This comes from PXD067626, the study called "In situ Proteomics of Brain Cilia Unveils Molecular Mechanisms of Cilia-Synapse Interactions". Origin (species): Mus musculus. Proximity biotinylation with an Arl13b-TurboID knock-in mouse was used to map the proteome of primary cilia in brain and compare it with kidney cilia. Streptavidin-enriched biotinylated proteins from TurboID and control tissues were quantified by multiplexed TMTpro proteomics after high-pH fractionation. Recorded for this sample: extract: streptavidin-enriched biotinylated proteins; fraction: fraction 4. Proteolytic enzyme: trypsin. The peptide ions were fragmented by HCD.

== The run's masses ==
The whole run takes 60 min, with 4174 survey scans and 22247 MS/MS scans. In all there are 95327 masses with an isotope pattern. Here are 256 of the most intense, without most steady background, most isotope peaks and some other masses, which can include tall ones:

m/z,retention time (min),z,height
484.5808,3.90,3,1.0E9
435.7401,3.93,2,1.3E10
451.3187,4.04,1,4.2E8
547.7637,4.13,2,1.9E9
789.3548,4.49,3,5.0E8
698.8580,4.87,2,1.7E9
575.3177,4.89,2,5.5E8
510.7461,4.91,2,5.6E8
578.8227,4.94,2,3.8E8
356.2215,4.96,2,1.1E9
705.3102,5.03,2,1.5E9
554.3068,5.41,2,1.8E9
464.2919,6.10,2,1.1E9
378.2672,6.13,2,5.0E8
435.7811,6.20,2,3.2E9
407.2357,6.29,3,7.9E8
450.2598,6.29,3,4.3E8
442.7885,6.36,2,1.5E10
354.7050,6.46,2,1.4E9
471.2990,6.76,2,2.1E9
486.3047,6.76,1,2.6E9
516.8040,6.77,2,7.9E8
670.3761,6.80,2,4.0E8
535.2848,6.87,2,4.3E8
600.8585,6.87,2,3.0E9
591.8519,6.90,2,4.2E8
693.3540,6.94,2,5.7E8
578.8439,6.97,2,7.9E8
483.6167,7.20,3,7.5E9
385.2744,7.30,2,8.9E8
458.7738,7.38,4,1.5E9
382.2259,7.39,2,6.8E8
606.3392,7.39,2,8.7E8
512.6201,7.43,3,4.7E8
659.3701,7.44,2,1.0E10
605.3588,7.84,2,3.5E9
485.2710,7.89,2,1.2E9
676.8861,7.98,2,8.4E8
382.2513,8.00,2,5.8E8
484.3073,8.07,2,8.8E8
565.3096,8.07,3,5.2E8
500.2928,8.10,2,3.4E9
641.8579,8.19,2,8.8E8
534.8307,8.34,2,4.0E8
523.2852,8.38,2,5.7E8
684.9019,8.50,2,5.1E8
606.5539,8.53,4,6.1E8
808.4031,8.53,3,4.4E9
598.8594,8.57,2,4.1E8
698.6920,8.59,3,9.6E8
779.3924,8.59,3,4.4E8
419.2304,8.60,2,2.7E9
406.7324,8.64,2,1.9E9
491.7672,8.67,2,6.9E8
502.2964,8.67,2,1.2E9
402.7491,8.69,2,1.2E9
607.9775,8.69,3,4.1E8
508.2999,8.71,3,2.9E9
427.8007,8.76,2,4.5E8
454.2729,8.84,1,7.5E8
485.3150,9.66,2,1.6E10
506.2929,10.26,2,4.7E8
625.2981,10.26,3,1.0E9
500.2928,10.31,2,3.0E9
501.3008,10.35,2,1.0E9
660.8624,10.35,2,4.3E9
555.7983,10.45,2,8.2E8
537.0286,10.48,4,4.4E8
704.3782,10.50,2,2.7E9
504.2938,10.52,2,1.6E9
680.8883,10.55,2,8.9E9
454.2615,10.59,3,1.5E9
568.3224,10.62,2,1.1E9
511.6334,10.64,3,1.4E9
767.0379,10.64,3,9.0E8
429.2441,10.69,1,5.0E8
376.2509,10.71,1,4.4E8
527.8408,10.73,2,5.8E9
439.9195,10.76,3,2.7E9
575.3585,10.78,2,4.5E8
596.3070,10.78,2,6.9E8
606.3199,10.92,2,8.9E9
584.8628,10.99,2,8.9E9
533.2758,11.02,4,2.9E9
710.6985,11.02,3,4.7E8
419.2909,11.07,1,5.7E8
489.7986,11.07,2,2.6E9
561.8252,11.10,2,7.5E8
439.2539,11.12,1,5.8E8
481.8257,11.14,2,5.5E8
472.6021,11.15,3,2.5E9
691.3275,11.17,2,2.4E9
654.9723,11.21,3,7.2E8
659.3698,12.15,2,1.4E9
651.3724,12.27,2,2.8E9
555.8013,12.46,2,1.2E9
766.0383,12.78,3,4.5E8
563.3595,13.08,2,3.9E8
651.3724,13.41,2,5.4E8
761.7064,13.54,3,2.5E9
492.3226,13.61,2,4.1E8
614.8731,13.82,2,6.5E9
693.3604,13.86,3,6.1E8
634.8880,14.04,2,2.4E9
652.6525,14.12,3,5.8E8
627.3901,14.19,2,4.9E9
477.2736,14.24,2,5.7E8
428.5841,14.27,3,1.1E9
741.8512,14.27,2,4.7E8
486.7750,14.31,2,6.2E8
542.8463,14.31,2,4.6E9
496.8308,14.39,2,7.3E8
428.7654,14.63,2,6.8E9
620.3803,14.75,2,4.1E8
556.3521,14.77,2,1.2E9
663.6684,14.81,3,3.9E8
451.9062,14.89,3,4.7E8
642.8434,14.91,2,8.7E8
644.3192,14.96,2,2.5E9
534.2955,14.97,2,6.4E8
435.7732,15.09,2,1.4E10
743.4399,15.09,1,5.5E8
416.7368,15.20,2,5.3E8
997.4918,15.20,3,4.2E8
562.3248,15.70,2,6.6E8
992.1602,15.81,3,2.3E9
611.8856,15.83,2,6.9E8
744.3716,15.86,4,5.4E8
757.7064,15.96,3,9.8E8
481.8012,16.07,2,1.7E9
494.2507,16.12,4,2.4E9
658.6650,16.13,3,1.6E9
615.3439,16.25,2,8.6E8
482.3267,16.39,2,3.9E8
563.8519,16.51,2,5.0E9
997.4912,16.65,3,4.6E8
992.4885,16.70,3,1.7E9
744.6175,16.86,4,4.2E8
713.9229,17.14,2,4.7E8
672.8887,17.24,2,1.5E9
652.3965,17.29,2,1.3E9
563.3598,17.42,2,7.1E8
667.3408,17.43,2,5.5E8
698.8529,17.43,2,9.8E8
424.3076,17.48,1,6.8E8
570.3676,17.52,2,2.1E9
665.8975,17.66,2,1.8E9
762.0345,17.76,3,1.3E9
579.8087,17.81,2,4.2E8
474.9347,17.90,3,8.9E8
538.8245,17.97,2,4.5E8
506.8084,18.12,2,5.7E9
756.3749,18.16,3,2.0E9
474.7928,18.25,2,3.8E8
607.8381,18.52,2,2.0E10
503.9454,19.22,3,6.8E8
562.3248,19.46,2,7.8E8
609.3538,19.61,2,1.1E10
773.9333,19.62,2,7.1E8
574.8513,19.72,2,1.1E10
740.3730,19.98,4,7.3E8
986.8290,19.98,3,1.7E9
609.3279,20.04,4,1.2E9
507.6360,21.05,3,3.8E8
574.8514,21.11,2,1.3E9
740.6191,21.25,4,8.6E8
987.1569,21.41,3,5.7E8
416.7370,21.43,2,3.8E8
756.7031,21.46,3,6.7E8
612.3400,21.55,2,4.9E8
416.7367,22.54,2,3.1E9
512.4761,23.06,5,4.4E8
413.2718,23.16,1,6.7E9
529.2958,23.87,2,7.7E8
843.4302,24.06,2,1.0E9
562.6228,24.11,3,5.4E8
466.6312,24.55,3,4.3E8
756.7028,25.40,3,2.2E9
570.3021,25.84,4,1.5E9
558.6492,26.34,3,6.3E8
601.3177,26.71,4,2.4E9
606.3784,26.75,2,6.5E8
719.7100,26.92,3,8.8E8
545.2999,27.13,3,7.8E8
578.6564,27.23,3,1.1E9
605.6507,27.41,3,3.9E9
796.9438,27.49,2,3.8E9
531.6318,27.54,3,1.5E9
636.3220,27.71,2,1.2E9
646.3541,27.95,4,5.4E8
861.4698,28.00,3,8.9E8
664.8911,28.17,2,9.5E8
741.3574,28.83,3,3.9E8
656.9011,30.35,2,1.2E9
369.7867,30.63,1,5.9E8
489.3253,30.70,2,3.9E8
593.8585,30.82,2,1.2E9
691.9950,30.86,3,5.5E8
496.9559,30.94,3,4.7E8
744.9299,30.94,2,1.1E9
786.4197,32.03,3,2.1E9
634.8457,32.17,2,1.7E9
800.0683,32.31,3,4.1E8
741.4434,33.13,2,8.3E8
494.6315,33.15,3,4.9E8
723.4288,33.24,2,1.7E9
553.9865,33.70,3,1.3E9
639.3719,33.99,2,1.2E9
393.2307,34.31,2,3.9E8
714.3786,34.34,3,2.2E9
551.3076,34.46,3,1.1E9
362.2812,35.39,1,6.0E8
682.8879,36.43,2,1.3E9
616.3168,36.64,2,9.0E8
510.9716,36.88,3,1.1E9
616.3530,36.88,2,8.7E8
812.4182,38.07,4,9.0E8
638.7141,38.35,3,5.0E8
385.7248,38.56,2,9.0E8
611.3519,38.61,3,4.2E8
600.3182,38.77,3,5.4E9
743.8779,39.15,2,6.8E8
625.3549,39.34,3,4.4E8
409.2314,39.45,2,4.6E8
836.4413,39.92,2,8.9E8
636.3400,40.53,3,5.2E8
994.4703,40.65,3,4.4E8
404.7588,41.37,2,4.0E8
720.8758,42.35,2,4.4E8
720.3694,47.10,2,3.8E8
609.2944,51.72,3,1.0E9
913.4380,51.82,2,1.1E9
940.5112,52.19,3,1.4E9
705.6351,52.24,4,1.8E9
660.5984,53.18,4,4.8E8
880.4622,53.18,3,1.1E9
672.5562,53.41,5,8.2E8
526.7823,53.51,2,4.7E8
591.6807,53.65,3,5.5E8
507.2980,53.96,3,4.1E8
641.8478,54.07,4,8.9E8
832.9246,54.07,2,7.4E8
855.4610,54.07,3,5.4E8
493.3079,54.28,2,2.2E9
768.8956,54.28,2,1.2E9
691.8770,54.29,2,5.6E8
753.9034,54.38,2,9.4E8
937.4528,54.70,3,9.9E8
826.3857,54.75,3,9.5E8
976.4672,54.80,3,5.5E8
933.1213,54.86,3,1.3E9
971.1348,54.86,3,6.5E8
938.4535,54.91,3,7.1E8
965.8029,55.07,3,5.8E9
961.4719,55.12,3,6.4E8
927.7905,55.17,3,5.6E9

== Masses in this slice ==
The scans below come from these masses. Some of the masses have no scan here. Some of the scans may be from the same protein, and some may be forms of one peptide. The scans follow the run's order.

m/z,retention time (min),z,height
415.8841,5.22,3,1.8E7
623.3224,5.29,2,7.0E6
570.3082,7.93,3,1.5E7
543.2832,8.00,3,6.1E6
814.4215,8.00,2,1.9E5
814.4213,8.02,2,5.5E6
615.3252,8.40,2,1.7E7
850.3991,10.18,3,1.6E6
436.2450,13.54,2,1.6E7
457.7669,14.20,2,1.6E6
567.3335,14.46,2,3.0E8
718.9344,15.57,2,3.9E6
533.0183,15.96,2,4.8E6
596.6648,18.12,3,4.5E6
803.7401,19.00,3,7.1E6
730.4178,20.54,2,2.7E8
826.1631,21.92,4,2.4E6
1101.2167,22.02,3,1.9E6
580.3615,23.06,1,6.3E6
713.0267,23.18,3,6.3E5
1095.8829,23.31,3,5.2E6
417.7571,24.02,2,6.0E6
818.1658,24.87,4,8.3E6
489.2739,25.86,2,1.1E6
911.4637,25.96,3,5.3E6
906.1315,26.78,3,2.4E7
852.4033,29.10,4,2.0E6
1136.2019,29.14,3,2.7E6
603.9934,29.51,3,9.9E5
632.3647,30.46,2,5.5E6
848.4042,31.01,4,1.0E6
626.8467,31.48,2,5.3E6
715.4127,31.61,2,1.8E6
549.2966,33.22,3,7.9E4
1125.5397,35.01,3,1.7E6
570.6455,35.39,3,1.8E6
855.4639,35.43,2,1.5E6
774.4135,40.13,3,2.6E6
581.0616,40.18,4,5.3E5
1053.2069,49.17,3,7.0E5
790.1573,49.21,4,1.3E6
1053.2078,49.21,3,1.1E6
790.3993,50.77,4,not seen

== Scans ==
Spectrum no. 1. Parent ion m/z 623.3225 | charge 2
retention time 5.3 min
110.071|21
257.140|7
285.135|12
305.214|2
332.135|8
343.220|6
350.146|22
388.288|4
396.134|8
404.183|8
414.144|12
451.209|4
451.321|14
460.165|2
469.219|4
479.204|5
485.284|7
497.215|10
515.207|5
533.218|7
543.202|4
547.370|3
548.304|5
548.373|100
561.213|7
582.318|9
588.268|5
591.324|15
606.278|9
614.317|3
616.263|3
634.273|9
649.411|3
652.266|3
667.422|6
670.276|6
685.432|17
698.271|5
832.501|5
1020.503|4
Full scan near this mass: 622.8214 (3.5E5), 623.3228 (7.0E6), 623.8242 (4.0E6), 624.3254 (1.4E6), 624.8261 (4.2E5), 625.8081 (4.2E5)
Proposed peptides:
1. EM(+15.99)HFHPK(+304.21) - very high, 98%
Peaks accounted for: 110.07 H immonium | 257.14 int. HF-CO | 285.14 int. HF | 305.21 cleaved tag | 350.15 b3-CH4SO | 396.13 b3-H2O | 414.14 b3 | 451.32 y1 | 485.28 y5++ | 497.22 b4-CH4SO | 533.22 a4 | 543.20 b4-H2O | 548.37 y2 | 561.21 b4 | 591.32 p-CH4SO++ | 614.32 p-H2O++ | 634.27 b5-CH4SO | 667.42 y3-H2O | 670.28 a5 | 685.43 y3 | 698.27 b5 | 832.50 y4

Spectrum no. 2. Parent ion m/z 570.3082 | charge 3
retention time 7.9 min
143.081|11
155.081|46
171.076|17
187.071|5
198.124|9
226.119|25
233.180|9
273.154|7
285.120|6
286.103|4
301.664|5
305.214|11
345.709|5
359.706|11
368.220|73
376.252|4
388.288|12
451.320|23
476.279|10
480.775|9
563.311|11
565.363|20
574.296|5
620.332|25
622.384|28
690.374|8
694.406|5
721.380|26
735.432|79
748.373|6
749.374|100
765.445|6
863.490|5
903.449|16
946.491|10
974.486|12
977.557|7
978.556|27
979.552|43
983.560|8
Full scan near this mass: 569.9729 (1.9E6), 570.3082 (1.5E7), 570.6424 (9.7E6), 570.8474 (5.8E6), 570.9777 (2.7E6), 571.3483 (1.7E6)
Proposed peptides:
1. (+304.21)-GNSGEPGAP(+15.99)GNK(+304.21) - high, 90%
Peaks accounted for: 143.08 int. P(+15.99)G-CO | 155.08 int. PG | 171.08 int. P(+15.99)G | 187.07 int. GE | 226.12 int. PGA | 285.12 int. P(+15.99)GN | 305.21 cleaved tag | 359.71 y4-NH3++ | 368.22 y4++ | 451.32 y1 | 476.28 b2 | 480.78 y7++ | 563.31 b3 | 565.36 y2 | 620.33 b4 | 622.38 y3 | 721.38 a5 | 735.43 y4 | 749.37 b5 | 863.49 y6 | 903.45 b7 | 946.49 a8 | 974.49 b8

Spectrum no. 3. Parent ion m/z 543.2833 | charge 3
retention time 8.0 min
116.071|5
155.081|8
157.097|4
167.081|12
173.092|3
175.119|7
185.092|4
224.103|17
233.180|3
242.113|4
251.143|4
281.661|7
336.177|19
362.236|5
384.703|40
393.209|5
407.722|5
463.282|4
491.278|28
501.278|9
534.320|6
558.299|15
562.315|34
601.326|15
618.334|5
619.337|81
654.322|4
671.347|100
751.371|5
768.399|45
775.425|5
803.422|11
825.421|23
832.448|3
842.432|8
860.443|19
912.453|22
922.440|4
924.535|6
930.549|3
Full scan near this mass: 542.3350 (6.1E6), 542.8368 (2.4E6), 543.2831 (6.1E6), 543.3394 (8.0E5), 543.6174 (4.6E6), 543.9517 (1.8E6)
Proposed peptides:
1. (+304.21)-GEAGPSGPP(+15.99)GPTGAR - high, 90%
Peaks accounted for: 155.08 int. GP | 157.10 int. PS-CO | 167.08 int. PS-H2O | 175.12 y1 | 185.09 int. PS | 224.10 int. GPS-H2O | 242.11 int. GPS | 251.14 y5++ | 336.18 y7++ | 362.24 b1 | 384.70 y8++ | 463.28 a2 | 491.28 b2 | 501.28 y5 | 534.32 a3 | 558.30 y6 | 562.32 b3 | 601.33 b4-H2O | 619.34 b4 | 654.32 y7-NH3 | 671.35 y7 | 751.37 y8-NH3 | 768.40 y8 | 775.43 a6 | 803.42 b6 | 825.42 y9 | 832.45 a7 | 842.43 b7-H2O | 860.44 b7 | 912.45 y10

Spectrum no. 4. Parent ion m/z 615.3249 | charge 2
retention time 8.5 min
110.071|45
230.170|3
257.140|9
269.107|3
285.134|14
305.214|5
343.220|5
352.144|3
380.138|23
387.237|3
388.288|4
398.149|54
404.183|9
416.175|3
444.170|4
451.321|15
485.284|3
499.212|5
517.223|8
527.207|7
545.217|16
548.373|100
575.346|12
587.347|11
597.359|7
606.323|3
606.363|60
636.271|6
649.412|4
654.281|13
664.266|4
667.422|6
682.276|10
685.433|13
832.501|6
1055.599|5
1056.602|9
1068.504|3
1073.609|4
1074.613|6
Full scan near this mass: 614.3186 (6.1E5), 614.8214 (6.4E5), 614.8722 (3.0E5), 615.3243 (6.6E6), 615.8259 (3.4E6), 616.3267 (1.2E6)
Compared with scan 1, the neutral mass is about 16.00 Da lighter. Shared peaks include scan 1's y1, y2, y3, y4 and y5++. Moved by the same mass: that scan's b3 to 398.15, b4 to 545.22, b5 to 682.28.
Proposed peptides:
1. EMHFHPK(+304.21) - very high, 99%
Peaks accounted for: 110.07 H immonium | 257.14 int. HF-CO | 269.11 int. MH | 285.13 int. HF | 305.21 cleaved tag | 380.14 b3-H2O | 398.15 b3 | 416.18 int. MHF | 451.32 y1 | 485.28 y5++ | 517.22 a4 | 527.21 b4-H2O | 545.22 b4 | 548.37 y2 | 606.32 p-H2O++ | 654.28 a5 | 664.27 b5-H2O | 667.42 y3-H2O | 682.28 b5 | 685.43 y3 | 832.50 y4

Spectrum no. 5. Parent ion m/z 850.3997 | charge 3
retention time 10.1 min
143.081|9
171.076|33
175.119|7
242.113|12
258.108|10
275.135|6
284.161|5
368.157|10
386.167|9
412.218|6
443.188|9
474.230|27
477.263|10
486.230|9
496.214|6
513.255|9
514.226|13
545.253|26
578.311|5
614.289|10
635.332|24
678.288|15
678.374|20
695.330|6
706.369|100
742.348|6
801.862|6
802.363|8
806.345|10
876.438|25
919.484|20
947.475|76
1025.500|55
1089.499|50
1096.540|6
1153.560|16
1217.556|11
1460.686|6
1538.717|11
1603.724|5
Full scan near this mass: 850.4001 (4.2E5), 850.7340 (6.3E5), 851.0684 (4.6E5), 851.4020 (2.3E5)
Proposed peptides:
1. (+304.21)-GDTGAP(+15.99)GAP(+15.99)GSQGAP(+15.99)GLQGM(+15.99)P(+15.99)GER - moderate, 75%
Peaks accounted for: 143.08 int. P(+15.99)G-CO | 171.08 int. P(+15.99)G | 175.12 y1 | 242.11 int. GAP(+15.99) | 258.11 int. P(+15.99)GS | 284.16 int. P(+15.99)GL | 386.17 int. P(+15.99)GSQ | 412.22 int. P(+15.99)GLQ | 443.19 int. P(+15.99)GSQG | 474.23 y4 | 477.26 b2 | 513.26 y10-CH4SO++ | 514.23 int. P(+15.99)GSQGA | 545.25 y10++ | 578.31 b3 | 614.29 y6-CH4SO | 635.33 b4 | 678.29 y6 | 678.37 a5 | 706.37 b5 | 742.35 y7-CH4SO | 801.86 y16++ | 802.36 y16++ M+1 | 806.35 y7 | 876.44 b7 | 919.48 a8 | 947.48 b8 | 1025.50 y10-CH4SO | 1089.50 y10 | 1096.54 y11-CH4SO | 1153.56 y12-CH4SO | 1217.56 y12 | 1460.69 b14 | 1538.72 y16-CH4SO

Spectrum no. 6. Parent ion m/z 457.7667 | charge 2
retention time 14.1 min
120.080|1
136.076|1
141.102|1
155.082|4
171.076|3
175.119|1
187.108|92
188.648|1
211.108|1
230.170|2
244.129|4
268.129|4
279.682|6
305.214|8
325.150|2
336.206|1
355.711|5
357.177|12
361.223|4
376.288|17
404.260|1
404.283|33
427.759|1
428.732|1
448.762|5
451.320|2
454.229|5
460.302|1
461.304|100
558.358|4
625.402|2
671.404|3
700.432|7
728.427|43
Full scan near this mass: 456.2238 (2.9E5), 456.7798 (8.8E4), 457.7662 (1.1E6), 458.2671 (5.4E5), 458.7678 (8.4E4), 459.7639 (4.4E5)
Proposed peptides:
1. (+304.21)-VGPPGPS - moderate, 80%
Peaks accounted for: 155.08 int. GP | 305.21 cleaved tag | 357.18 y4 | 376.29 a1 | 404.28 b1 | 448.76 p-H2O++ | 454.23 y5 | 461.30 b2 | 558.36 b3

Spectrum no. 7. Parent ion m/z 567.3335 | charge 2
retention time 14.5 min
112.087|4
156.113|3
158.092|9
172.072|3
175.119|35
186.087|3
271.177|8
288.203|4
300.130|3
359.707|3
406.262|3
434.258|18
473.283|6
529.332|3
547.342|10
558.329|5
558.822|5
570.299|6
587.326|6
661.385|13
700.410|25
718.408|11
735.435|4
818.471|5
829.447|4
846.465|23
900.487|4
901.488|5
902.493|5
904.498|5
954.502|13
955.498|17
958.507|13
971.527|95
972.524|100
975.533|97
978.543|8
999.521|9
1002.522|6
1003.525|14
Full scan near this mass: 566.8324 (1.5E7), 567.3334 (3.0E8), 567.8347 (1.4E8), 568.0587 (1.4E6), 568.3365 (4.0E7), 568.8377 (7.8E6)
Proposed peptides:
1. (+304.21)-ELNGQLR - very high, 99%
Peaks accounted for: 112.09 R-NH3 immonium | 158.09 y1-NH3 | 175.12 y1 | 271.18 y2-NH3 | 288.20 y2 | 300.13 int. NGQ | 406.26 a1 | 434.26 b1 | 473.28 y4 | 529.33 b2-H2O | 547.34 b2 | 558.33 p-H2O++ | 558.82 p-NH3++ | 570.30 y5-NH3 | 587.33 y5 | 661.39 b3 | 700.41 y6 | 718.41 b4 | 818.47 a5 | 846.47 b5

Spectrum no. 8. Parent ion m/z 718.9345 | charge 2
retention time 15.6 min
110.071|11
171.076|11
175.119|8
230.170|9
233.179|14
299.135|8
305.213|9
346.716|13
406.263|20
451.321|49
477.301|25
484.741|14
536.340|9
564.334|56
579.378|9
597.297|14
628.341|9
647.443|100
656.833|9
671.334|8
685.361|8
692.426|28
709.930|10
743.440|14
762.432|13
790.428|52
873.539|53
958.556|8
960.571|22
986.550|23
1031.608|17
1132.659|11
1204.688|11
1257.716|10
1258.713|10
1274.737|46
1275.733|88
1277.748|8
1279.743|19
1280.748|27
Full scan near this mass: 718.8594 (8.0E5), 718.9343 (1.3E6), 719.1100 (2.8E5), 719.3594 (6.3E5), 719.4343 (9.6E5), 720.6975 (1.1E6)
Proposed peptides:
1. (+304.21)-TASPEPVK(+304.21) - very high, 98%
Peaks accounted for: 305.21 cleaved tag | 406.26 b1 | 451.32 y1 | 477.30 b2 | 536.34 a3 | 564.33 b3 | 647.44 y3 | 709.93 p-H2O++ | 762.43 a5 | 790.43 b5 | 873.54 y5 | 958.56 a7 | 960.57 y6 | 986.55 b7 | 1031.61 y7

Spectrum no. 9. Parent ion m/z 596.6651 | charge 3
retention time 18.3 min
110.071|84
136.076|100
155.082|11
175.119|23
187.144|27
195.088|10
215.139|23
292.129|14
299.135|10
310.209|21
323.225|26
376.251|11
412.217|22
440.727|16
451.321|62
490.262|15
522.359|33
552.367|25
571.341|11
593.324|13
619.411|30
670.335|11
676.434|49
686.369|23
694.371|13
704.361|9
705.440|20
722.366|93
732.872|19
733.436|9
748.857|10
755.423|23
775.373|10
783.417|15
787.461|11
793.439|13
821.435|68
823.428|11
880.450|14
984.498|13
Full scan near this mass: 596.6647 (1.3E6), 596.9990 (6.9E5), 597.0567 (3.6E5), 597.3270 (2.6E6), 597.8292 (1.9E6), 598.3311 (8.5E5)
Proposed peptides:
1. (+304.21)-SGSGEVYQGPAK(+304.21) - very high, 99%
Peaks accounted for: 136.08 Y immonium | 155.08 int. GP | 292.13 int. YQ | 310.21 y3++ | 451.32 y1 | 522.36 y2 | 593.32 b4 | 619.41 y3 | 676.43 y4 | 694.37 a5 | 704.36 b5-H2O | 722.37 b5 | 787.46 y5-NH3 | 793.44 a6 | 821.44 b6 | 984.50 b7

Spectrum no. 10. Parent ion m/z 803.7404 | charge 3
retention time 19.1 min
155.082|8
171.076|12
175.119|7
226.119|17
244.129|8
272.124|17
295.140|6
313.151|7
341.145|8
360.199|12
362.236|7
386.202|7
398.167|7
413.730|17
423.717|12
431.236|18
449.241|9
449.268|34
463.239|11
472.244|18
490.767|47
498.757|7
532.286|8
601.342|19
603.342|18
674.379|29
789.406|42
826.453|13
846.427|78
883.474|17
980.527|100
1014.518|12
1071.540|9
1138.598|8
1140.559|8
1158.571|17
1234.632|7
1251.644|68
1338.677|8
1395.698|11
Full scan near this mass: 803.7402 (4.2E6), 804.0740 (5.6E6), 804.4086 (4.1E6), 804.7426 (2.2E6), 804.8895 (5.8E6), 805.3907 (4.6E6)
Proposed peptides:
1. (+304.21)-GSPGADGPAGSP(+15.99)GTPGPQGIAGQR - high, 90%
Peaks accounted for: 155.08 int. PG | 171.08 int. P(+15.99)G | 175.12 y1 | 226.12 int. PQ | 272.12 int. P(+15.99)GT | 313.15 int. SPGA | 341.15 int. PGAD | 360.20 y3 | 362.24 b1 | 398.17 int. PGADG | 413.73 y8++ | 431.24 y4 | 449.27 b2 | 490.77 y10++ | 532.29 y11-H2O++ | 601.34 y6 | 603.34 b4 | 674.38 b5 | 789.41 b6 | 826.45 y8 | 846.43 b7 | 883.47 y9 | 980.53 y10 | 1014.52 b9 | 1071.54 b10 | 1138.60 y12 | 1140.56 b11-H2O | 1158.57 b11 | 1251.64 y13 | 1338.68 y14 | 1395.70 y15

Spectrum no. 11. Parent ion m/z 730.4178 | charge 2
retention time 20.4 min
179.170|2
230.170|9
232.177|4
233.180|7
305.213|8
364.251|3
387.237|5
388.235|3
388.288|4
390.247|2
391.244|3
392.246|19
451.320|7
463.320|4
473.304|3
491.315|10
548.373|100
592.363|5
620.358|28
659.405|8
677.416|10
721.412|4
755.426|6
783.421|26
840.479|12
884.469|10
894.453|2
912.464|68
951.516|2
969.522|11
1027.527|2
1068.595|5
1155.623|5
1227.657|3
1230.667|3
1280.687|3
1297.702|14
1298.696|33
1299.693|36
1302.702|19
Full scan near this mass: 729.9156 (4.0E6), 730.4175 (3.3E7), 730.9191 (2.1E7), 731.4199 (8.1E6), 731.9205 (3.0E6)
Proposed peptides:
1. (+304.21)-SLDYEPK(+304.21) - very high, 98%
Peaks accounted for: 305.21 cleaved tag | 364.25 a1 | 392.25 b1 | 451.32 y1 | 548.37 y2 | 592.36 a3 | 620.36 b3 | 659.41 y3-H2O | 677.42 y3 | 721.41 p-H2O++ | 755.43 a4 | 783.42 b4 | 840.48 y4 | 884.47 a5 | 894.45 b5-H2O | 912.46 b5 | 1068.60 y6

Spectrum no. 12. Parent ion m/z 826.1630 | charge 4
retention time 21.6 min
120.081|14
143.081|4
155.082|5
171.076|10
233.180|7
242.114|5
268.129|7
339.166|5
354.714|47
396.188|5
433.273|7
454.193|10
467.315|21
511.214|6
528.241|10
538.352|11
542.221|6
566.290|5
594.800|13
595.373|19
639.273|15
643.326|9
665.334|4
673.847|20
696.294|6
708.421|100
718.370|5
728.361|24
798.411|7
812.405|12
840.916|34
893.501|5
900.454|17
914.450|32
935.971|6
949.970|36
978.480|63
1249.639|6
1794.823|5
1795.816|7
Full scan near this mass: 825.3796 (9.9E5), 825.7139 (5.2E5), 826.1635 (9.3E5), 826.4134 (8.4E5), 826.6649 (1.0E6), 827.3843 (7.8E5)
Proposed peptides: no reliable match

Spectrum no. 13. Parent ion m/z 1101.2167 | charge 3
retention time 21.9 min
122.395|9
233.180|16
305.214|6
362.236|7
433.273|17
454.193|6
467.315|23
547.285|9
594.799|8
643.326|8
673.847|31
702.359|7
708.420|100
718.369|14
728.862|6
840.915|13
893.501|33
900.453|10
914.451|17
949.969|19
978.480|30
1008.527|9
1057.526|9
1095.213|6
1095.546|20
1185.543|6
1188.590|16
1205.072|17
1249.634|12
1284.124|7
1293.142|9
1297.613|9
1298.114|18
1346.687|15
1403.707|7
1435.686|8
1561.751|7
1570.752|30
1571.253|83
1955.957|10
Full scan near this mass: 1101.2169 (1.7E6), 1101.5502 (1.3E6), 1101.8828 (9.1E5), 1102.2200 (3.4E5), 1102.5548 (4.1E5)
Proposed peptides:
1. (+304.21)-GAP(+15.99)GDRGEAGPP(+15.99)GPAGFAGP(+15.99)P(+15.99)GADGQP(+15.99)GAK(+304.21) - very low, 35%
Peaks accounted for: 305.21 cleaved tag | 362.24 b1 | 433.27 b2 | 594.80 b10++ | 643.33 b11++ | 673.85 y11++ | 702.36 y12++ | 718.37 b5 | 840.92 b16++ | 914.45 b17++ | 949.97 b18++ | 978.48 b19++ | 1057.53 y20++ | 1095.21 p-H2O+++ | 1095.55 p-NH3+++ | 1188.59 b10 | 1284.12 y25-NH3++ | 1346.69 y11 | 1403.71 y12 | 1955.96 b19

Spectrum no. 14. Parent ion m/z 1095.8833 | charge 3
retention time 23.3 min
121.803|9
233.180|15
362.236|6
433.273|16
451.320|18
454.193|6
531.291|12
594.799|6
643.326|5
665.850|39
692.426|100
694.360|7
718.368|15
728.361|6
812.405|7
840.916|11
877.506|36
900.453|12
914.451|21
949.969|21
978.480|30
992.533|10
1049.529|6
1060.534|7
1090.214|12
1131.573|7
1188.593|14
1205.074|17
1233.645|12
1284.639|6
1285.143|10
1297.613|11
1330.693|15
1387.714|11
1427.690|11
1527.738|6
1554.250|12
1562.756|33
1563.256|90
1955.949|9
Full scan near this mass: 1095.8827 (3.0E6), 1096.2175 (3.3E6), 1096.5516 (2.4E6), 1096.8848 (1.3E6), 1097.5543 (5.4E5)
Proposed peptides:
1. (+304.21)-GAP(+15.99)GDRGEAGPP(+15.99)GPAGFAGPP(+15.99)GADGQP(+15.99)GAK(+304.21) - moderate, 70%
Peaks accounted for: 362.24 b1 | 433.27 b2 | 451.32 y1 | 454.19 int. PP(+15.99)GAD | 594.80 b10++ | 643.33 b11++ | 665.85 y11++ | 692.43 y4 | 694.36 y12++ | 718.37 b5 | 728.36 b13++ | 812.41 b15++ | 840.92 b16++ | 877.51 y6 | 914.45 b17++ | 949.97 b18++ | 978.48 b19++ | 992.53 y7 | 1049.53 y20++ | 1060.53 b8 | 1090.21 p-NH3+++ | 1131.57 b9 | 1188.59 b10 | 1205.07 b24++ | 1233.65 y10 | 1284.64 y25++ | 1285.14 y25++ M+1 | 1297.61 b26++ | 1330.69 y11 | 1387.71 y12 | 1955.95 b19

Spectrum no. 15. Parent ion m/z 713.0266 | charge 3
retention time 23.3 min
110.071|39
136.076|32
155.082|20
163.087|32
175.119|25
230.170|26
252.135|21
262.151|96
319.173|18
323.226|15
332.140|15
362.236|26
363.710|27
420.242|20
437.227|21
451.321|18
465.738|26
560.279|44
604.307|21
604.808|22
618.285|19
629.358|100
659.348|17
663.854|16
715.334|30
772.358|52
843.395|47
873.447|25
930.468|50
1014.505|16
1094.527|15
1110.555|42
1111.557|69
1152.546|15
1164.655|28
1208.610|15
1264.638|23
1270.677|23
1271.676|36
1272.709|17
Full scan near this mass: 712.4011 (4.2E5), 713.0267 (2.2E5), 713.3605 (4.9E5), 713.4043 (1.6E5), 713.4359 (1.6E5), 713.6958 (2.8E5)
Proposed peptides:
1. (+304.21)-GPP(+15.99)GPM(+15.99)GPPGLAGPP(+15.99)GESGR - low, 60%
2. (+304.21)-GPP(+15.99)GP(+15.99)MGPPGLAGPP(+15.99)GESGR - very low, 5%
Localization is not certain.
Peaks accounted for, taking the likeliest candidate: 175.12 y1 | 252.14 int. GPP | 319.17 y3 | 362.24 b1 | 604.31 y13++ | 604.81 y13++ M+1 | 618.29 y6 | 629.36 b4 | 715.33 y7 | 772.36 y8 | 843.40 y9 | 873.45 b6 | 930.47 b7 | 1110.56 y12 | 1264.64 y14

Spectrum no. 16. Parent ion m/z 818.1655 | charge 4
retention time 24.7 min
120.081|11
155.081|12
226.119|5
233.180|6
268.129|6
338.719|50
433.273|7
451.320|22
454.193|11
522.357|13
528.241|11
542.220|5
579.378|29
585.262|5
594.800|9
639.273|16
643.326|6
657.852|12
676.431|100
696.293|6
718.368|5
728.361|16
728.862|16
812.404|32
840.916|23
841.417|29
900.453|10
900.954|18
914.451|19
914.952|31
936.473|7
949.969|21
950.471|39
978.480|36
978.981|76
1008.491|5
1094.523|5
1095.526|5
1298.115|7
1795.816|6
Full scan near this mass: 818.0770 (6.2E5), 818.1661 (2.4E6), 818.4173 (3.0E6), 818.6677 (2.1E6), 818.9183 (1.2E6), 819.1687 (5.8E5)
Proposed peptides:
1. (+304.21)-GAP(+15.99)GDRGEAGPP(+15.99)GPAGFAGPP(+15.99)GADGQPGAK(+304.21) - moderate, 65%
Peaks accounted for: 120.08 F immonium | 155.08 int. GP | 226.12 int. QP | 268.13 int. GPP(+15.99) | 338.72 y4++ | 433.27 b2 | 451.32 y1 | 454.19 int. PP(+15.99)GAD | 522.36 y2 | 542.22 int. P(+15.99)GADGQ | 579.38 y3 | 594.80 b10++ | 643.33 b11++ | 657.85 y11++ | 676.43 y4 | 718.37 b5 | 728.36 b13++ | 728.86 b13++ M+1 | 812.40 b15++ | 840.92 b16++ | 841.42 b16++ M+1 | 914.45 b17++ | 914.95 b17++ M+1 | 936.47 y18++ | 949.97 b18++ | 950.47 b18++ M+1 | 978.48 b19++ | 978.98 b19++ M+1

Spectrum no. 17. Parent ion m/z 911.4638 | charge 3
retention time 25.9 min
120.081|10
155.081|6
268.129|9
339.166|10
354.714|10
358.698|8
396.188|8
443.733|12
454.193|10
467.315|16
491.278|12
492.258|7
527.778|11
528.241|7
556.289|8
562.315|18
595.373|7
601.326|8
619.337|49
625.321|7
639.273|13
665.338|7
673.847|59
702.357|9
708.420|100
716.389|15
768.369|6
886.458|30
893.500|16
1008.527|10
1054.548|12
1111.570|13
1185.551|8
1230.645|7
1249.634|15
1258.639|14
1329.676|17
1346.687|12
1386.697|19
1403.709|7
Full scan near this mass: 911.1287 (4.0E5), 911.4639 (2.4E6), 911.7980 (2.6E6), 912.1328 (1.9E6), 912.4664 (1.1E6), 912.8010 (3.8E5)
Proposed peptides:
1. (+304.21)-GEAGPP(+15.99)GPAGFAGP(+15.99)P(+15.99)GADGQP(+15.99)GAK(+304.21) - low, 40%
Peaks accounted for: 120.08 F immonium | 155.08 int. GP | 268.13 int. GPP(+15.99) | 339.17 int. AGPP(+15.99) | 396.19 int. P(+15.99)GPAG | 491.28 b2 | 562.32 b3 | 601.33 b4-H2O | 619.34 b4 | 665.34 y11-NH3++ | 673.85 y11++ | 702.36 y12++ | 716.39 b5 | 886.46 b7 | 1054.55 b9 | 1111.57 b10 | 1230.65 a11 | 1258.64 b11 | 1329.68 b12 | 1346.69 y11 | 1386.70 b13 | 1403.71 y12

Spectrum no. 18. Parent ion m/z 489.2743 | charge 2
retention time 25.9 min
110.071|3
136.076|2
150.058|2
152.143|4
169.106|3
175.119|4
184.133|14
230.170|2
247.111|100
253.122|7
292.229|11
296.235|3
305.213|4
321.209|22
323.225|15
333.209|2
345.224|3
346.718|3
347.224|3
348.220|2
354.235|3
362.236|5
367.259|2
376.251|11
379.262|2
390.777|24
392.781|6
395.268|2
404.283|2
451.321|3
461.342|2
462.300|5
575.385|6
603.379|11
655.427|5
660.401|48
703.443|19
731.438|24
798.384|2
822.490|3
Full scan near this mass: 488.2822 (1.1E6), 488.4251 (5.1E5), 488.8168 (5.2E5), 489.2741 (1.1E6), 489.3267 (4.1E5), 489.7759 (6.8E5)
Proposed peptides:
1. (+304.21)-GQIGAPM - high, 95%
Peaks accounted for: 150.06 y1 | 247.11 y2 | 305.21 cleaved tag | 362.24 b1 | 462.30 a2 | 575.39 a3 | 603.38 b3 | 660.40 b4 | 703.44 a5 | 731.44 b5

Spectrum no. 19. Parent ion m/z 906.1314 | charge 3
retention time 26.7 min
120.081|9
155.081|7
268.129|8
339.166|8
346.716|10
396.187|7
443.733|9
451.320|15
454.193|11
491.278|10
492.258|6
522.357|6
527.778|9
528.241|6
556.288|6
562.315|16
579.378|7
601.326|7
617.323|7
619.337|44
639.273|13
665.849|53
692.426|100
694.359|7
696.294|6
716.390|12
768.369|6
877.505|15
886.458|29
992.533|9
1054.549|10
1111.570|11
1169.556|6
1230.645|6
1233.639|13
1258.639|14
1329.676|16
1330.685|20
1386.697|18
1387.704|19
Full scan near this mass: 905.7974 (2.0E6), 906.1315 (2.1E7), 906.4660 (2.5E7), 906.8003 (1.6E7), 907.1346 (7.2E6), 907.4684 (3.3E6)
Proposed peptides:
1. (+304.21)-GEAGPP(+15.99)GPAGFAGPP(+15.99)GADGQP(+15.99)GAK(+304.21) - moderate, 75%
Peaks accounted for: 120.08 F immonium | 155.08 int. GP | 268.13 int. GPP(+15.99) | 339.17 int. AGPP(+15.99) | 346.72 y4++ | 396.19 int. P(+15.99)GPAG | 451.32 y1 | 454.19 int. PP(+15.99)GAD | 491.28 b2 | 522.36 y2 | 562.32 b3 | 579.38 y3 | 601.33 b4-H2O | 617.32 y10++ | 619.34 b4 | 665.85 y11++ | 692.43 y4 | 694.36 y12++ | 716.39 b5 | 877.51 y6 | 886.46 b7 | 992.53 y7 | 1054.55 b9 | 1111.57 b10 | 1169.56 y23-NH3++ | 1230.65 a11 | 1233.64 y10 | 1258.64 b11 | 1329.68 b12 | 1330.69 y11 | 1386.70 b13 | 1387.70 y12

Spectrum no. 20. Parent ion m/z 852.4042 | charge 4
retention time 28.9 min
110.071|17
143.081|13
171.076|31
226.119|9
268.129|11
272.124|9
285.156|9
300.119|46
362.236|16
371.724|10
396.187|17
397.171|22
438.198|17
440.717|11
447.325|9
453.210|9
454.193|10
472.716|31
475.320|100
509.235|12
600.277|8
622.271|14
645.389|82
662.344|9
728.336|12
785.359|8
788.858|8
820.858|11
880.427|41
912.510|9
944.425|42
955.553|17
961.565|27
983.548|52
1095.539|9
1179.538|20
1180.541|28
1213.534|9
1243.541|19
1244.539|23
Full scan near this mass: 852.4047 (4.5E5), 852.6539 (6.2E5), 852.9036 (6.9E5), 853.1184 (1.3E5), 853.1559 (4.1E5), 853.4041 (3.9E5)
Proposed peptides:
1. (+304.21)-GLP(+15.99)GPP(+15.99)GAP(+15.99)GPQGFQGPP(+15.99)GEP(+15.99)GEP(+15.99)GGSGPM(+15.99)GPR - very low, 30%
Peaks accounted for: 143.08 int. P(+15.99)G-CO | 171.08 int. P(+15.99)G | 226.12 int. PQ | 268.13 int. P(+15.99)GP | 300.12 int. P(+15.99)GE | 362.24 b1 | 396.19 int. P(+15.99)GPQ | 397.17 int. PP(+15.99)GE | 438.20 int. P(+15.99)GPP(+15.99)G | 440.72 y10-CH4SO++ | 447.33 a2 | 453.21 int. P(+15.99)GPQG | 472.72 y10++ | 475.32 b2 | 509.24 int. P(+15.99)GPP(+15.99)GA | 600.28 int. P(+15.99)GPQGF | 622.27 y13++ | 645.39 b4 | 880.43 y10-CH4SO | 912.51 b7 | 944.43 y10 | 955.55 a8 | 983.55 b8 | 1179.54 y13-CH4SO | 1180.54 y13-CH4SO M+1 | 1243.54 y13 | 1244.54 y13 M+1

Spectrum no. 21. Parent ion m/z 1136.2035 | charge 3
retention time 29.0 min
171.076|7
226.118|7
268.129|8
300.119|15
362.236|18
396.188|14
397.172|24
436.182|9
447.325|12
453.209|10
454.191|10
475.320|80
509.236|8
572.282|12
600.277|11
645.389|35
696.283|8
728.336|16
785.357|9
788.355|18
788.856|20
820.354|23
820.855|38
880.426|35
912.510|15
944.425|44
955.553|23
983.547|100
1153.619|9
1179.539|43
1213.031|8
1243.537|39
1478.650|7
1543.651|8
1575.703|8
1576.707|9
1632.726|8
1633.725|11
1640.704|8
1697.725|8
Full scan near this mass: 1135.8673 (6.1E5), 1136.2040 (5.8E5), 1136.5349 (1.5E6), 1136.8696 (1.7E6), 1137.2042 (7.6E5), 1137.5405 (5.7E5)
Proposed peptides:
1. (+304.21)-GLP(+15.99)GPP(+15.99)GAP(+15.99)GPQGFQGPP(+15.99)GEP(+15.99)GEP(+15.99)GGSGPM(+15.99)GPR - very low, 20%
2. (+304.21)-GLP(+15.99)GPP(+15.99)GAP(+15.99)GPQGFQGPP(+15.99)GEP(+15.99)GEP(+15.99)GGSGP(+15.99)MGPR - very low, 5%
3. (+304.21)-GLP(+15.99)GPP(+15.99)GAP(+15.99)GPQGFQGPP(+15.99)GEP(+15.99)GEP(+15.99)GGSGPMGP(+15.99)R - very low, 5%
Localization is not certain.
Peaks accounted for, taking the likeliest candidate: 171.08 int. P(+15.99)G | 226.12 int. PQ | 268.13 int. P(+15.99)GP | 300.12 int. P(+15.99)GE | 362.24 b1 | 396.19 int. P(+15.99)GPQ | 397.17 int. PP(+15.99)GE | 447.33 a2 | 453.21 int. P(+15.99)GPQG | 475.32 b2 | 509.24 int. P(+15.99)GPP(+15.99)GA | 600.28 int. P(+15.99)GPQGF | 645.39 b4 | 788.36 y17-CH4SO++ | 788.86 y17-CH4SO++ M+1 | 820.35 y17++ | 820.86 y17++ M+1 | 880.43 y10-CH4SO | 912.51 b7 | 944.43 y10 | 955.55 a8 | 983.55 b8 | 1153.62 b10 | 1179.54 y13-CH4SO | 1243.54 y13 | 1478.65 y16-CH4SO | 1575.70 y17-CH4SO | 1576.71 y17-CH4SO M+1 | 1632.73 y18-CH4SO | 1633.73 y18-CH4SO M+1

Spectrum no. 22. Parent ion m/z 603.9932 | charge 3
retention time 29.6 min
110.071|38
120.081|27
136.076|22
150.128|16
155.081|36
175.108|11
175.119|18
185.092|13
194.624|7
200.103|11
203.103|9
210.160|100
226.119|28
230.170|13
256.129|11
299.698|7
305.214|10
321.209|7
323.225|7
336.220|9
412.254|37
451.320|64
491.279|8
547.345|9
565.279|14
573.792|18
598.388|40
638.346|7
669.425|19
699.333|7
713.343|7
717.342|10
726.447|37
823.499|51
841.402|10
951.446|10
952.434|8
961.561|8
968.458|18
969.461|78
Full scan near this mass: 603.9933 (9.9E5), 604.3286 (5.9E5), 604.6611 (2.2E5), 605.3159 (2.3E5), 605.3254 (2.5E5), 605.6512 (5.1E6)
Proposed peptides:
1. TTAASGDLAQAPGAFK(+304.21) - high, 90%
Peaks accounted for: 120.08 F immonium | 155.08 int. PG | 175.11 a2 | 185.09 b2-H2O | 200.10 int. AQ | 203.10 b2 | 226.12 int. APG | 256.13 b3-H2O | 299.70 y2++ | 305.21 cleaved tag | 412.25 y5++ | 451.32 y1 | 598.39 y2 | 669.43 y3 | 699.33 b8-H2O | 717.34 b8 | 726.45 y4 | 823.50 y5 | 969.46 b11-H2O

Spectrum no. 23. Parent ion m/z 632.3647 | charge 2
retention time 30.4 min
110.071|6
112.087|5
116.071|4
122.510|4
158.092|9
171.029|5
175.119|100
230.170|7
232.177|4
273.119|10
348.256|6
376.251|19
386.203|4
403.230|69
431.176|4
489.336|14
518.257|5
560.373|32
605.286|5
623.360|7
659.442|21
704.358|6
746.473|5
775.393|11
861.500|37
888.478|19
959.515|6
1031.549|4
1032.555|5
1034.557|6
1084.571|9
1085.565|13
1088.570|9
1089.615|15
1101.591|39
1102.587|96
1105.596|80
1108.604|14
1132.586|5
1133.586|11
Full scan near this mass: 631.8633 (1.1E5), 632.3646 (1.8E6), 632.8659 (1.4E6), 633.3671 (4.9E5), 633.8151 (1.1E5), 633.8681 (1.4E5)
Proposed peptides:
1. (+304.21)-ALAVSDLN(+0.98)R - very high, 99%
Peaks accounted for: 112.09 R-NH3 immonium | 158.09 y1-NH3 | 175.12 y1 | 273.12 y2-NH3 | 348.26 a1 | 376.25 b1 | 386.20 y3-NH3 | 403.23 y3 | 431.18 int. SDLN(+0.98) | 489.34 b2 | 518.26 y4 | 560.37 b3 | 605.29 y5 | 623.36 p-H2O++ | 659.44 b4 | 704.36 y6 | 746.47 b5 | 775.39 y7 | 861.50 b6 | 888.48 y8 | 1089.62 b8

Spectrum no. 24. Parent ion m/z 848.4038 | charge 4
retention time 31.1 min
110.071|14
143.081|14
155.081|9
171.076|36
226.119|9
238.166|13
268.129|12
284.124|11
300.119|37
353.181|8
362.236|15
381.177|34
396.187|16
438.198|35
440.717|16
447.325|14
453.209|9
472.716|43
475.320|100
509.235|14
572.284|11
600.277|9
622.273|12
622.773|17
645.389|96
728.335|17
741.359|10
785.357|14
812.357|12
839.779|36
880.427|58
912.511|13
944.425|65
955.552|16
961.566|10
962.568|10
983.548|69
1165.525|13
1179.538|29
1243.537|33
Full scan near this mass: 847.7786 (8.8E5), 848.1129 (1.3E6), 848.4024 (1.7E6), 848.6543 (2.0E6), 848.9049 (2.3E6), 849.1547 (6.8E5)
Proposed peptides:
1. (+304.21)-GLP(+15.99)GPP(+15.99)GAP(+15.99)GPQGFQGPPGEP(+15.99)GEP(+15.99)GGSGPM(+15.99)GPR - very low, 25%
2. (+304.21)-GLP(+15.99)GPP(+15.99)GAP(+15.99)GPQGFQGPPGEP(+15.99)GEP(+15.99)GGSGP(+15.99)MGPR - very low, 5%
3. (+304.21)-GLP(+15.99)GPP(+15.99)GAP(+15.99)GPQGFQGPPGEP(+15.99)GEP(+15.99)GGSGPMGP(+15.99)R - very low, 5%
Localization is not certain.
Peaks accounted for, taking the likeliest candidate: 143.08 int. P(+15.99)G-CO | 155.08 int. GP | 171.08 int. P(+15.99)G | 226.12 int. PQ | 268.13 int. P(+15.99)GP | 284.12 int. PGE | 300.12 int. GEP(+15.99) | 362.24 b1 | 381.18 int. P(+15.99)GPP(+15.99) | 396.19 int. P(+15.99)GPQ | 438.20 int. P(+15.99)GPP(+15.99)G | 440.72 y10-CH4SO++ | 447.33 a2 | 453.21 int. P(+15.99)GPQG | 472.72 y10++ | 475.32 b2 | 509.24 int. P(+15.99)GPP(+15.99)GA | 600.28 int. P(+15.99)GPQGF | 622.27 y13++ | 622.77 y13++ M+1 | 645.39 b4 | 812.36 y17++ | 880.43 y10-CH4SO | 912.51 b7 | 944.43 y10 | 955.55 a8 | 983.55 b8 | 1179.54 y13-CH4SO | 1243.54 y13

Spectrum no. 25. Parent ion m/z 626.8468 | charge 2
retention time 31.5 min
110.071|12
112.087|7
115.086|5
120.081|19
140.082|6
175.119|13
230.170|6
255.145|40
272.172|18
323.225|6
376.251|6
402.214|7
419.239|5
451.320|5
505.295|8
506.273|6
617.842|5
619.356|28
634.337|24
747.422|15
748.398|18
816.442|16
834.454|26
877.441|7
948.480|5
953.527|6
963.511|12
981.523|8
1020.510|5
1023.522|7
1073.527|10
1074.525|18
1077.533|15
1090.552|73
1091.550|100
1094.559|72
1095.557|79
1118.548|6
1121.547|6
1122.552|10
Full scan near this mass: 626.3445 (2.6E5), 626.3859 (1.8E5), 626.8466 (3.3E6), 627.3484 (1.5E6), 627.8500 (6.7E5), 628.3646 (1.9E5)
Proposed peptides:
1. (+304.21)-AEELSFPR - very high, 99%
Peaks accounted for: 112.09 R-NH3 immonium | 120.08 F immonium | 175.12 y1 | 255.15 y2-NH3 | 272.17 y2 | 376.25 b1 | 402.21 y3-NH3 | 419.24 y3 | 505.30 b2 | 506.27 y4 | 617.84 p-H2O++ | 619.36 y5 | 634.34 b3 | 747.42 b4 | 748.40 y6 | 816.44 b5-H2O | 834.45 b5 | 877.44 y7 | 953.53 a6 | 963.51 b6-H2O | 981.52 b6

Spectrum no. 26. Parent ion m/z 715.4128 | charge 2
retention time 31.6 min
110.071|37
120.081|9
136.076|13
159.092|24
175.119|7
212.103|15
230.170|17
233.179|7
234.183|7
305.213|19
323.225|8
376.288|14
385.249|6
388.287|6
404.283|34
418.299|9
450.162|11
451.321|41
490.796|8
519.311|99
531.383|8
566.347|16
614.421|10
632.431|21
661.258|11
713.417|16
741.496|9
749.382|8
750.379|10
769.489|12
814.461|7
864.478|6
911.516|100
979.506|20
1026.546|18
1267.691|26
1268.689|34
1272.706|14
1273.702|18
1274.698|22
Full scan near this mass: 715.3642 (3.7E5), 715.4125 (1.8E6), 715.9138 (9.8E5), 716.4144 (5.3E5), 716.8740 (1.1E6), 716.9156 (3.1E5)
Proposed peptides:
1. (+304.21)-VDPTFDK(+304.21) - very high, 99%
Peaks accounted for: 120.08 F immonium | 305.21 cleaved tag | 376.29 a1 | 404.28 b1 | 451.32 y1 | 519.31 b2 | 566.35 y2 | 713.42 y3 | 814.46 y4 | 864.48 b5 | 911.52 y5 | 979.51 b6 | 1026.55 y6

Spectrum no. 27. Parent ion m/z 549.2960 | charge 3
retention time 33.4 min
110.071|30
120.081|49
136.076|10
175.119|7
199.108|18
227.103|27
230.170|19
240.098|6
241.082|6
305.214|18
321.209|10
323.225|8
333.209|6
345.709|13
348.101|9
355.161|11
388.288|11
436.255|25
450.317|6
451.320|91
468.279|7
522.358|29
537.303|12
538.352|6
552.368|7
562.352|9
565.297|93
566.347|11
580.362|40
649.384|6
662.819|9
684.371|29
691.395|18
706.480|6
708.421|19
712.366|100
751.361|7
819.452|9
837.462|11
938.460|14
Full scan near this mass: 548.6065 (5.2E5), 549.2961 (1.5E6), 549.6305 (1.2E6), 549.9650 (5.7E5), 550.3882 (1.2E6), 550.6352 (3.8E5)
Proposed peptides:
1. (+304.21)-MEFPEQEK(+304.21) - very high, 99%
Peaks accounted for: 120.08 F immonium | 199.11 int. PE-CO | 227.10 int. PE | 305.21 cleaved tag | 345.71 y3-H2O++ | 355.16 int. PEQ | 436.26 b1 | 451.32 y1 | 537.30 a2 | 562.35 y2-H2O | 565.30 b2 | 580.36 y2 | 684.37 a3 | 691.40 y3-NH3 | 708.42 y3 | 712.37 b3 | 819.45 y4-H2O | 837.46 y4 | 938.46 b5

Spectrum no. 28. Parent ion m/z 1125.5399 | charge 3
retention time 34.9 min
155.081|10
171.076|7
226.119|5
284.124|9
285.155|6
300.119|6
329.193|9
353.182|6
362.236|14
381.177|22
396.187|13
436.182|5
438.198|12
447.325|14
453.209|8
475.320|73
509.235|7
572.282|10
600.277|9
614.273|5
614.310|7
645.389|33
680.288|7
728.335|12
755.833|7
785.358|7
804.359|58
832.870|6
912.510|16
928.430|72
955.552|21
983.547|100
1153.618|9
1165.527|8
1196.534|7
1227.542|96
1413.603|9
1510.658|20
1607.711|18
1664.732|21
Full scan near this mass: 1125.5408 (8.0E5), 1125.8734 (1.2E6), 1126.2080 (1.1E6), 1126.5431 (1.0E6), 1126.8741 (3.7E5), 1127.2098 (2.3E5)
Proposed peptides:
1. (+304.21)-GLP(+15.99)GPP(+15.99)GAP(+15.99)GPQGFQGPPGEP(+15.99)GEP(+15.99)GGSGPMGPR - very low, 35%
Peaks accounted for: 155.08 int. GP | 171.08 int. P(+15.99)G | 226.12 int. PQ | 284.12 int. PGE | 300.12 int. GEP(+15.99) | 329.19 y3 | 362.24 b1 | 381.18 int. P(+15.99)GPP(+15.99) | 396.19 int. P(+15.99)GPQ | 438.20 int. P(+15.99)GPP(+15.99)G | 447.33 a2 | 453.21 int. P(+15.99)GPQG | 475.32 b2 | 509.24 int. P(+15.99)GPP(+15.99)GA | 600.28 int. P(+15.99)GPQGF | 614.27 y13++ | 614.31 y6 | 645.39 b4 | 755.83 y16++ | 804.36 y17++ | 832.87 y18++ | 912.51 b7 | 928.43 y10 | 955.55 a8 | 983.55 b8 | 1153.62 b10 | 1196.53 y25++ | 1227.54 y13 | 1413.60 y15 | 1510.66 y16 | 1607.71 y17 | 1664.73 y18

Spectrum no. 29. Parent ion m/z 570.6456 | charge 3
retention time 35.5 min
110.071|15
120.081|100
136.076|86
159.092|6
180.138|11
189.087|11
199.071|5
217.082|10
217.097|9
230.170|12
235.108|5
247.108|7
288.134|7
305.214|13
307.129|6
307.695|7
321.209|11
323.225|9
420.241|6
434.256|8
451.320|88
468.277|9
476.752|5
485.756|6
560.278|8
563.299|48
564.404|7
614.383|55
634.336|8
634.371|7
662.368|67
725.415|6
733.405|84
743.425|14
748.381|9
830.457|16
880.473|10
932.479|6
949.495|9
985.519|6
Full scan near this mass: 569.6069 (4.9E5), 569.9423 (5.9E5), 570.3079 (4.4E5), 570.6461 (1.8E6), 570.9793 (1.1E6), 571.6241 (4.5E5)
Proposed peptides:
1. (+304.21)-EEVAFSEYK(+304.21) - very high, 99%
Peaks accounted for: 120.08 F immonium | 136.08 Y immonium | 189.09 int. SE-CO | 199.07 int. SE-H2O | 217.08 int. SE | 217.10 int. FS-H2O | 235.11 int. FS | 305.21 cleaved tag | 307.70 y2++ | 434.26 b1 | 451.32 y1 | 563.30 b2 | 614.38 y2 | 634.37 a3 | 662.37 b3 | 725.42 y3-H2O | 733.41 b4 | 743.43 y3 | 830.46 y4 | 880.47 b5 | 949.50 b6-H2O

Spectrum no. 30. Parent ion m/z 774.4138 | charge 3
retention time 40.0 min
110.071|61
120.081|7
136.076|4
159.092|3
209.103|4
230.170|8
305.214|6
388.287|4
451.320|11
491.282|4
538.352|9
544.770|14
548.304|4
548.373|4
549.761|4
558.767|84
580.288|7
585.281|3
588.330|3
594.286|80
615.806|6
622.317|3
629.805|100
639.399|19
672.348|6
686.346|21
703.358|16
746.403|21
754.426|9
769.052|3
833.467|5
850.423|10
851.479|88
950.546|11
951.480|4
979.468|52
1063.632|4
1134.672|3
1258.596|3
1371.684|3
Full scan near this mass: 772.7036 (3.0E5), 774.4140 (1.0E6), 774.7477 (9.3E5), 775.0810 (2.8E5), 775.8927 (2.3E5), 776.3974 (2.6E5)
Proposed peptides:
1. (+304.21)-PGEDFEHAALVPDTSK(+304.21) - very high, 99%
Peaks accounted for: 110.07 H immonium | 120.08 F immonium | 209.10 int. HA | 305.21 cleaved tag | 451.32 y1 | 538.35 y2 | 549.76 b7-H2O++ | 558.77 b7++ | 585.28 b8-H2O++ | 588.33 b3 | 594.29 b8++ | 629.81 b9++ | 639.40 y3 | 686.35 b10++ | 703.36 b4 | 754.43 y4 | 833.47 y5-H2O | 850.42 b5 | 851.48 y5 | 950.55 y6 | 951.48 y15-H2O++ | 979.47 b6 | 1063.63 y7 | 1134.67 y8 | 1258.60 b9 | 1371.68 b10

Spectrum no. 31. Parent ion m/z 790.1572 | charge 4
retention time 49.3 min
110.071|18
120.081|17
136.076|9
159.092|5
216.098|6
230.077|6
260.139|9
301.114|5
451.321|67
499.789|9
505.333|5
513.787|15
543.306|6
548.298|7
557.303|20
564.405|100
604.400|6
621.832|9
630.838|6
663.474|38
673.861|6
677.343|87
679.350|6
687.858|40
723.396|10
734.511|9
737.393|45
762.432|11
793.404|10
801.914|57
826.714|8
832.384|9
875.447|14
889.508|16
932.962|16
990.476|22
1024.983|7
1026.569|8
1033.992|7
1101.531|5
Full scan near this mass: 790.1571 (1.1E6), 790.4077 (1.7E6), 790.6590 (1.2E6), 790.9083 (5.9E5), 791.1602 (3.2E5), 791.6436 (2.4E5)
Proposed peptides:
1. (+304.21)-SIVNNGHSFNVEFDDSQDNAVLK(+304.21) - very high, 99%
Peaks accounted for: 110.07 H immonium | 120.08 F immonium | 216.10 int. SQ | 230.08 int. DN | 301.11 int. DNA | 451.32 y1 | 505.33 b2 | 513.79 b7++ | 548.30 b8-H2O++ | 557.30 b8++ | 564.41 y2 | 604.40 b3 | 621.83 b9-H2O++ | 630.84 b9++ | 663.47 y3 | 679.35 b10-NH3++ | 687.86 b10++ | 734.51 y4 | 737.39 b11++ | 793.40 b12-NH3++ | 801.91 b12++ | 875.45 b13++ | 889.51 b6 | 932.96 b14++ | 990.48 b15++ | 1024.98 b16-H2O++ | 1026.57 b7 | 1033.99 b16++

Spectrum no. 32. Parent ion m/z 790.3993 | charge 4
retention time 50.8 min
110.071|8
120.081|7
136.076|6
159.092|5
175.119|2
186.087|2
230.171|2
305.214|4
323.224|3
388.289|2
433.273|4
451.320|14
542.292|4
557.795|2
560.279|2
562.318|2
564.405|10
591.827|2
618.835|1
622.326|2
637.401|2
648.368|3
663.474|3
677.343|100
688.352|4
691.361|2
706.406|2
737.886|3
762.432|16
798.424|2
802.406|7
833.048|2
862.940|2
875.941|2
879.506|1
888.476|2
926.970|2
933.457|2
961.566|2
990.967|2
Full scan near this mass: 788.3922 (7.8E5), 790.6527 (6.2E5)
Relative to scan 31, this peptide measures about 0.97 Da heavier. The peaks in common include that scan's y1, y2 and y3. Shifted by that mass, divided by the ion's charge: that scan's b8++ to 557.80, b10++ to 688.35, b11++ to 737.89, b12++ to 802.41, b13++ to 875.94.
Proposed peptides:
1. (+304.21)-SIVNN(+0.98)GHSFNVEFDDSQDNAVLK(+304.21) - moderate, 75%
2. (+304.21)-SIVN(+0.98)NGHSFNVEFDDSQDNAVLK(+304.21) - very low, 10%
Localization is not certain.
Peaks accounted for, taking the likeliest candidate: 110.07 H immonium | 120.08 F immonium | 305.21 cleaved tag | 451.32 y1 | 557.80 b8++ | 564.41 y2 | 622.33 b9-H2O++ | 663.47 y3 | 688.35 b10++ | 737.89 b11++ | 802.41 b12++ | 875.94 b13++ | 933.46 b14++ | 990.97 b15++

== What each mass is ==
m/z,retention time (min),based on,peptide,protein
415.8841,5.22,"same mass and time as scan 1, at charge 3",EM(+15.99)HFHPK(+304.21),Pc
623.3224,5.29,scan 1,EM(+15.99)HFHPK(+304.21),Pc
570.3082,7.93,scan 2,(+304.21)-GNSGEPGAP(+15.99)GNK(+304.21),Col1a1
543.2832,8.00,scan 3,(+304.21)-GEAGPSGPP(+15.99)GPTGAR,Col1a1
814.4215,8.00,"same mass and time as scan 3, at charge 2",(+304.21)-GEAGPSGPP(+15.99)GPTGAR,Col1a1
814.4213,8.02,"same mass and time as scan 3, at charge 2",(+304.21)-GEAGPSGPP(+15.99)GPTGAR,Col1a1
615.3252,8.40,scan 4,EMHFHPK(+304.21),Pc
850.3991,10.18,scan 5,(+304.21)-GDTGAP(+15.99)GAP(+15.99)GSQGAP(+15.99)GLQGM(+15.99)P(+15.99)GER (uncertain),"Col1a1, if the peptide is right"
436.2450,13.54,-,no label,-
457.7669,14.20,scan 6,(+304.21)-VGPPGPS (uncertain),"Col1a1 (or a close relative), if the peptide is right"
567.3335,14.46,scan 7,(+304.21)-ELNGQLR,Pc
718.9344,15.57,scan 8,(+304.21)-TASPEPVK(+304.21),Map4
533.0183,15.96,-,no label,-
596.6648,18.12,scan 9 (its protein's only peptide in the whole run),(+304.21)-SGSGEVYQGPAK(+304.21),Hsd17b4 (rests on one peptide)
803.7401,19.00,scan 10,(+304.21)-GSPGADGPAGSP(+15.99)GTPGPQGIAGQR,Col1a1
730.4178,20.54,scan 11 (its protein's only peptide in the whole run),(+304.21)-SLDYEPK(+304.21),Zkscan5 (rests on one peptide)
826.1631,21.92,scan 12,no label,-
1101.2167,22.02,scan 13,(+304.21)-GAP(+15.99)GDRGEAGPP(+15.99)GPAGFAGP(+15.99)P(+15.99)GADGQP(+15.99)GAK(+304.21) (only a guess),"Col1a1, if the peptide is right"
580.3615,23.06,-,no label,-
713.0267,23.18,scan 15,(+304.21)-GPP(+15.99)GPM(+15.99)GPPGLAGPP(+15.99)GESGR (uncertain),"Col1a1, if the peptide is right"
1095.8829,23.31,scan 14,(+304.21)-GAP(+15.99)GDRGEAGPP(+15.99)GPAGFAGPP(+15.99)GADGQP(+15.99)GAK(+304.21) (uncertain),"Col1a1, if the peptide is right"
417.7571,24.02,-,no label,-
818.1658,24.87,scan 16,(+304.21)-GAP(+15.99)GDRGEAGPP(+15.99)GPAGFAGPP(+15.99)GADGQPGAK(+304.21) (uncertain),"Col1a1, if the peptide is right"
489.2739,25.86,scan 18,(+304.21)-GQIGAPM,Pc
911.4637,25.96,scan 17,(+304.21)-GEAGPP(+15.99)GPAGFAGP(+15.99)P(+15.99)GADGQP(+15.99)GAK(+304.21) (only a guess),"Col1a1, if the peptide is right"
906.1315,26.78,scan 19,(+304.21)-GEAGPP(+15.99)GPAGFAGPP(+15.99)GADGQP(+15.99)GAK(+304.21) (uncertain),"Col1a1, if the peptide is right"
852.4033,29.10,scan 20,(+304.21)-GLP(+15.99)GPP(+15.99)GAP(+15.99)GPQGFQGPP(+15.99)GEP(+15.99)GEP(+15.99)GGSGPM(+15.99)GPR (only a guess),"Col1a1, if the peptide is right"
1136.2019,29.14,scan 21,(+304.21)-GLP(+15.99)GPP(+15.99)GAP(+15.99)GPQGFQGPP(+15.99)GEP(+15.99)GEP(+15.99)GGSGPM(+15.99)GPR (only a guess),"Col1a1, if the peptide is right"
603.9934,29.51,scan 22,TTAASGDLAQAPGAFK(+304.21),Map2
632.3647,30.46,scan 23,(+304.21)-ALAVSDLN(+0.98)R,Pc
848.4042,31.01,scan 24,(+304.21)-GLP(+15.99)GPP(+15.99)GAP(+15.99)GPQGFQGPPGEP(+15.99)GEP(+15.99)GGSGPM(+15.99)GPR (only a guess),"Col1a1, if the peptide is right"
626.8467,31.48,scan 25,(+304.21)-AEELSFPR,Pc
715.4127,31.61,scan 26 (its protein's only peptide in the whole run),(+304.21)-VDPTFDK(+304.21),Timm44 (rests on one peptide)
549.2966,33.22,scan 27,(+304.21)-MEFPEQEK(+304.21),Map2
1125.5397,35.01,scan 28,(+304.21)-GLP(+15.99)GPP(+15.99)GAP(+15.99)GPQGFQGPPGEP(+15.99)GEP(+15.99)GGSGPMGPR (only a guess),"Col1a1, if the peptide is right"
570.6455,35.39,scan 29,(+304.21)-EEVAFSEYK(+304.21),Map2
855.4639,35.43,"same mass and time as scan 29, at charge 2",(+304.21)-EEVAFSEYK(+304.21),Map2
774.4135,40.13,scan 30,(+304.21)-PGEDFEHAALVPDTSK(+304.21),Map2
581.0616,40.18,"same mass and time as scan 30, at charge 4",(+304.21)-PGEDFEHAALVPDTSK(+304.21),Map2
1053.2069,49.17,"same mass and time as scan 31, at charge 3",(+304.21)-SIVNNGHSFNVEFDDSQDNAVLK(+304.21),Ca2
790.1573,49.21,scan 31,(+304.21)-SIVNNGHSFNVEFDDSQDNAVLK(+304.21),Ca2
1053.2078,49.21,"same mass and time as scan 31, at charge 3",(+304.21)-SIVNNGHSFNVEFDDSQDNAVLK(+304.21),Ca2
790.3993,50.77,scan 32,(+304.21)-SIVNN(+0.98)GHSFNVEFDDSQDNAVLK(+304.21) (site uncertain),Ca2

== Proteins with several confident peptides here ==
- Scans 1, 4, 7, 18, 23 and 25: 5 peptides of Pyruvate carboxylase, mitochondrial (Pc, Q05920). These scans cover residues 935-942, 1062-1070, 1079-1085, 1097-1103 and 1110-1116 of its 1178 residues.
- Scans 2, 3 and 10: 3 peptides of Collagen alpha-1(I) chain (Col1a1, P11087). These scans cover residues 420-431, 771-785 and 924-947 of its 1453 residues. Scans 5, 6, 13, 14, 15, 16, 17, 19, 20, 21, 24 and 28 may belong here too.
- Scans 22, 27, 29 and 30: 4 peptides of Microtubule-associated protein 2 (Map2, P20357). These scans cover residues 159-166, 188-203, 1362-1370 and 1511-1526 of its 1828 residues.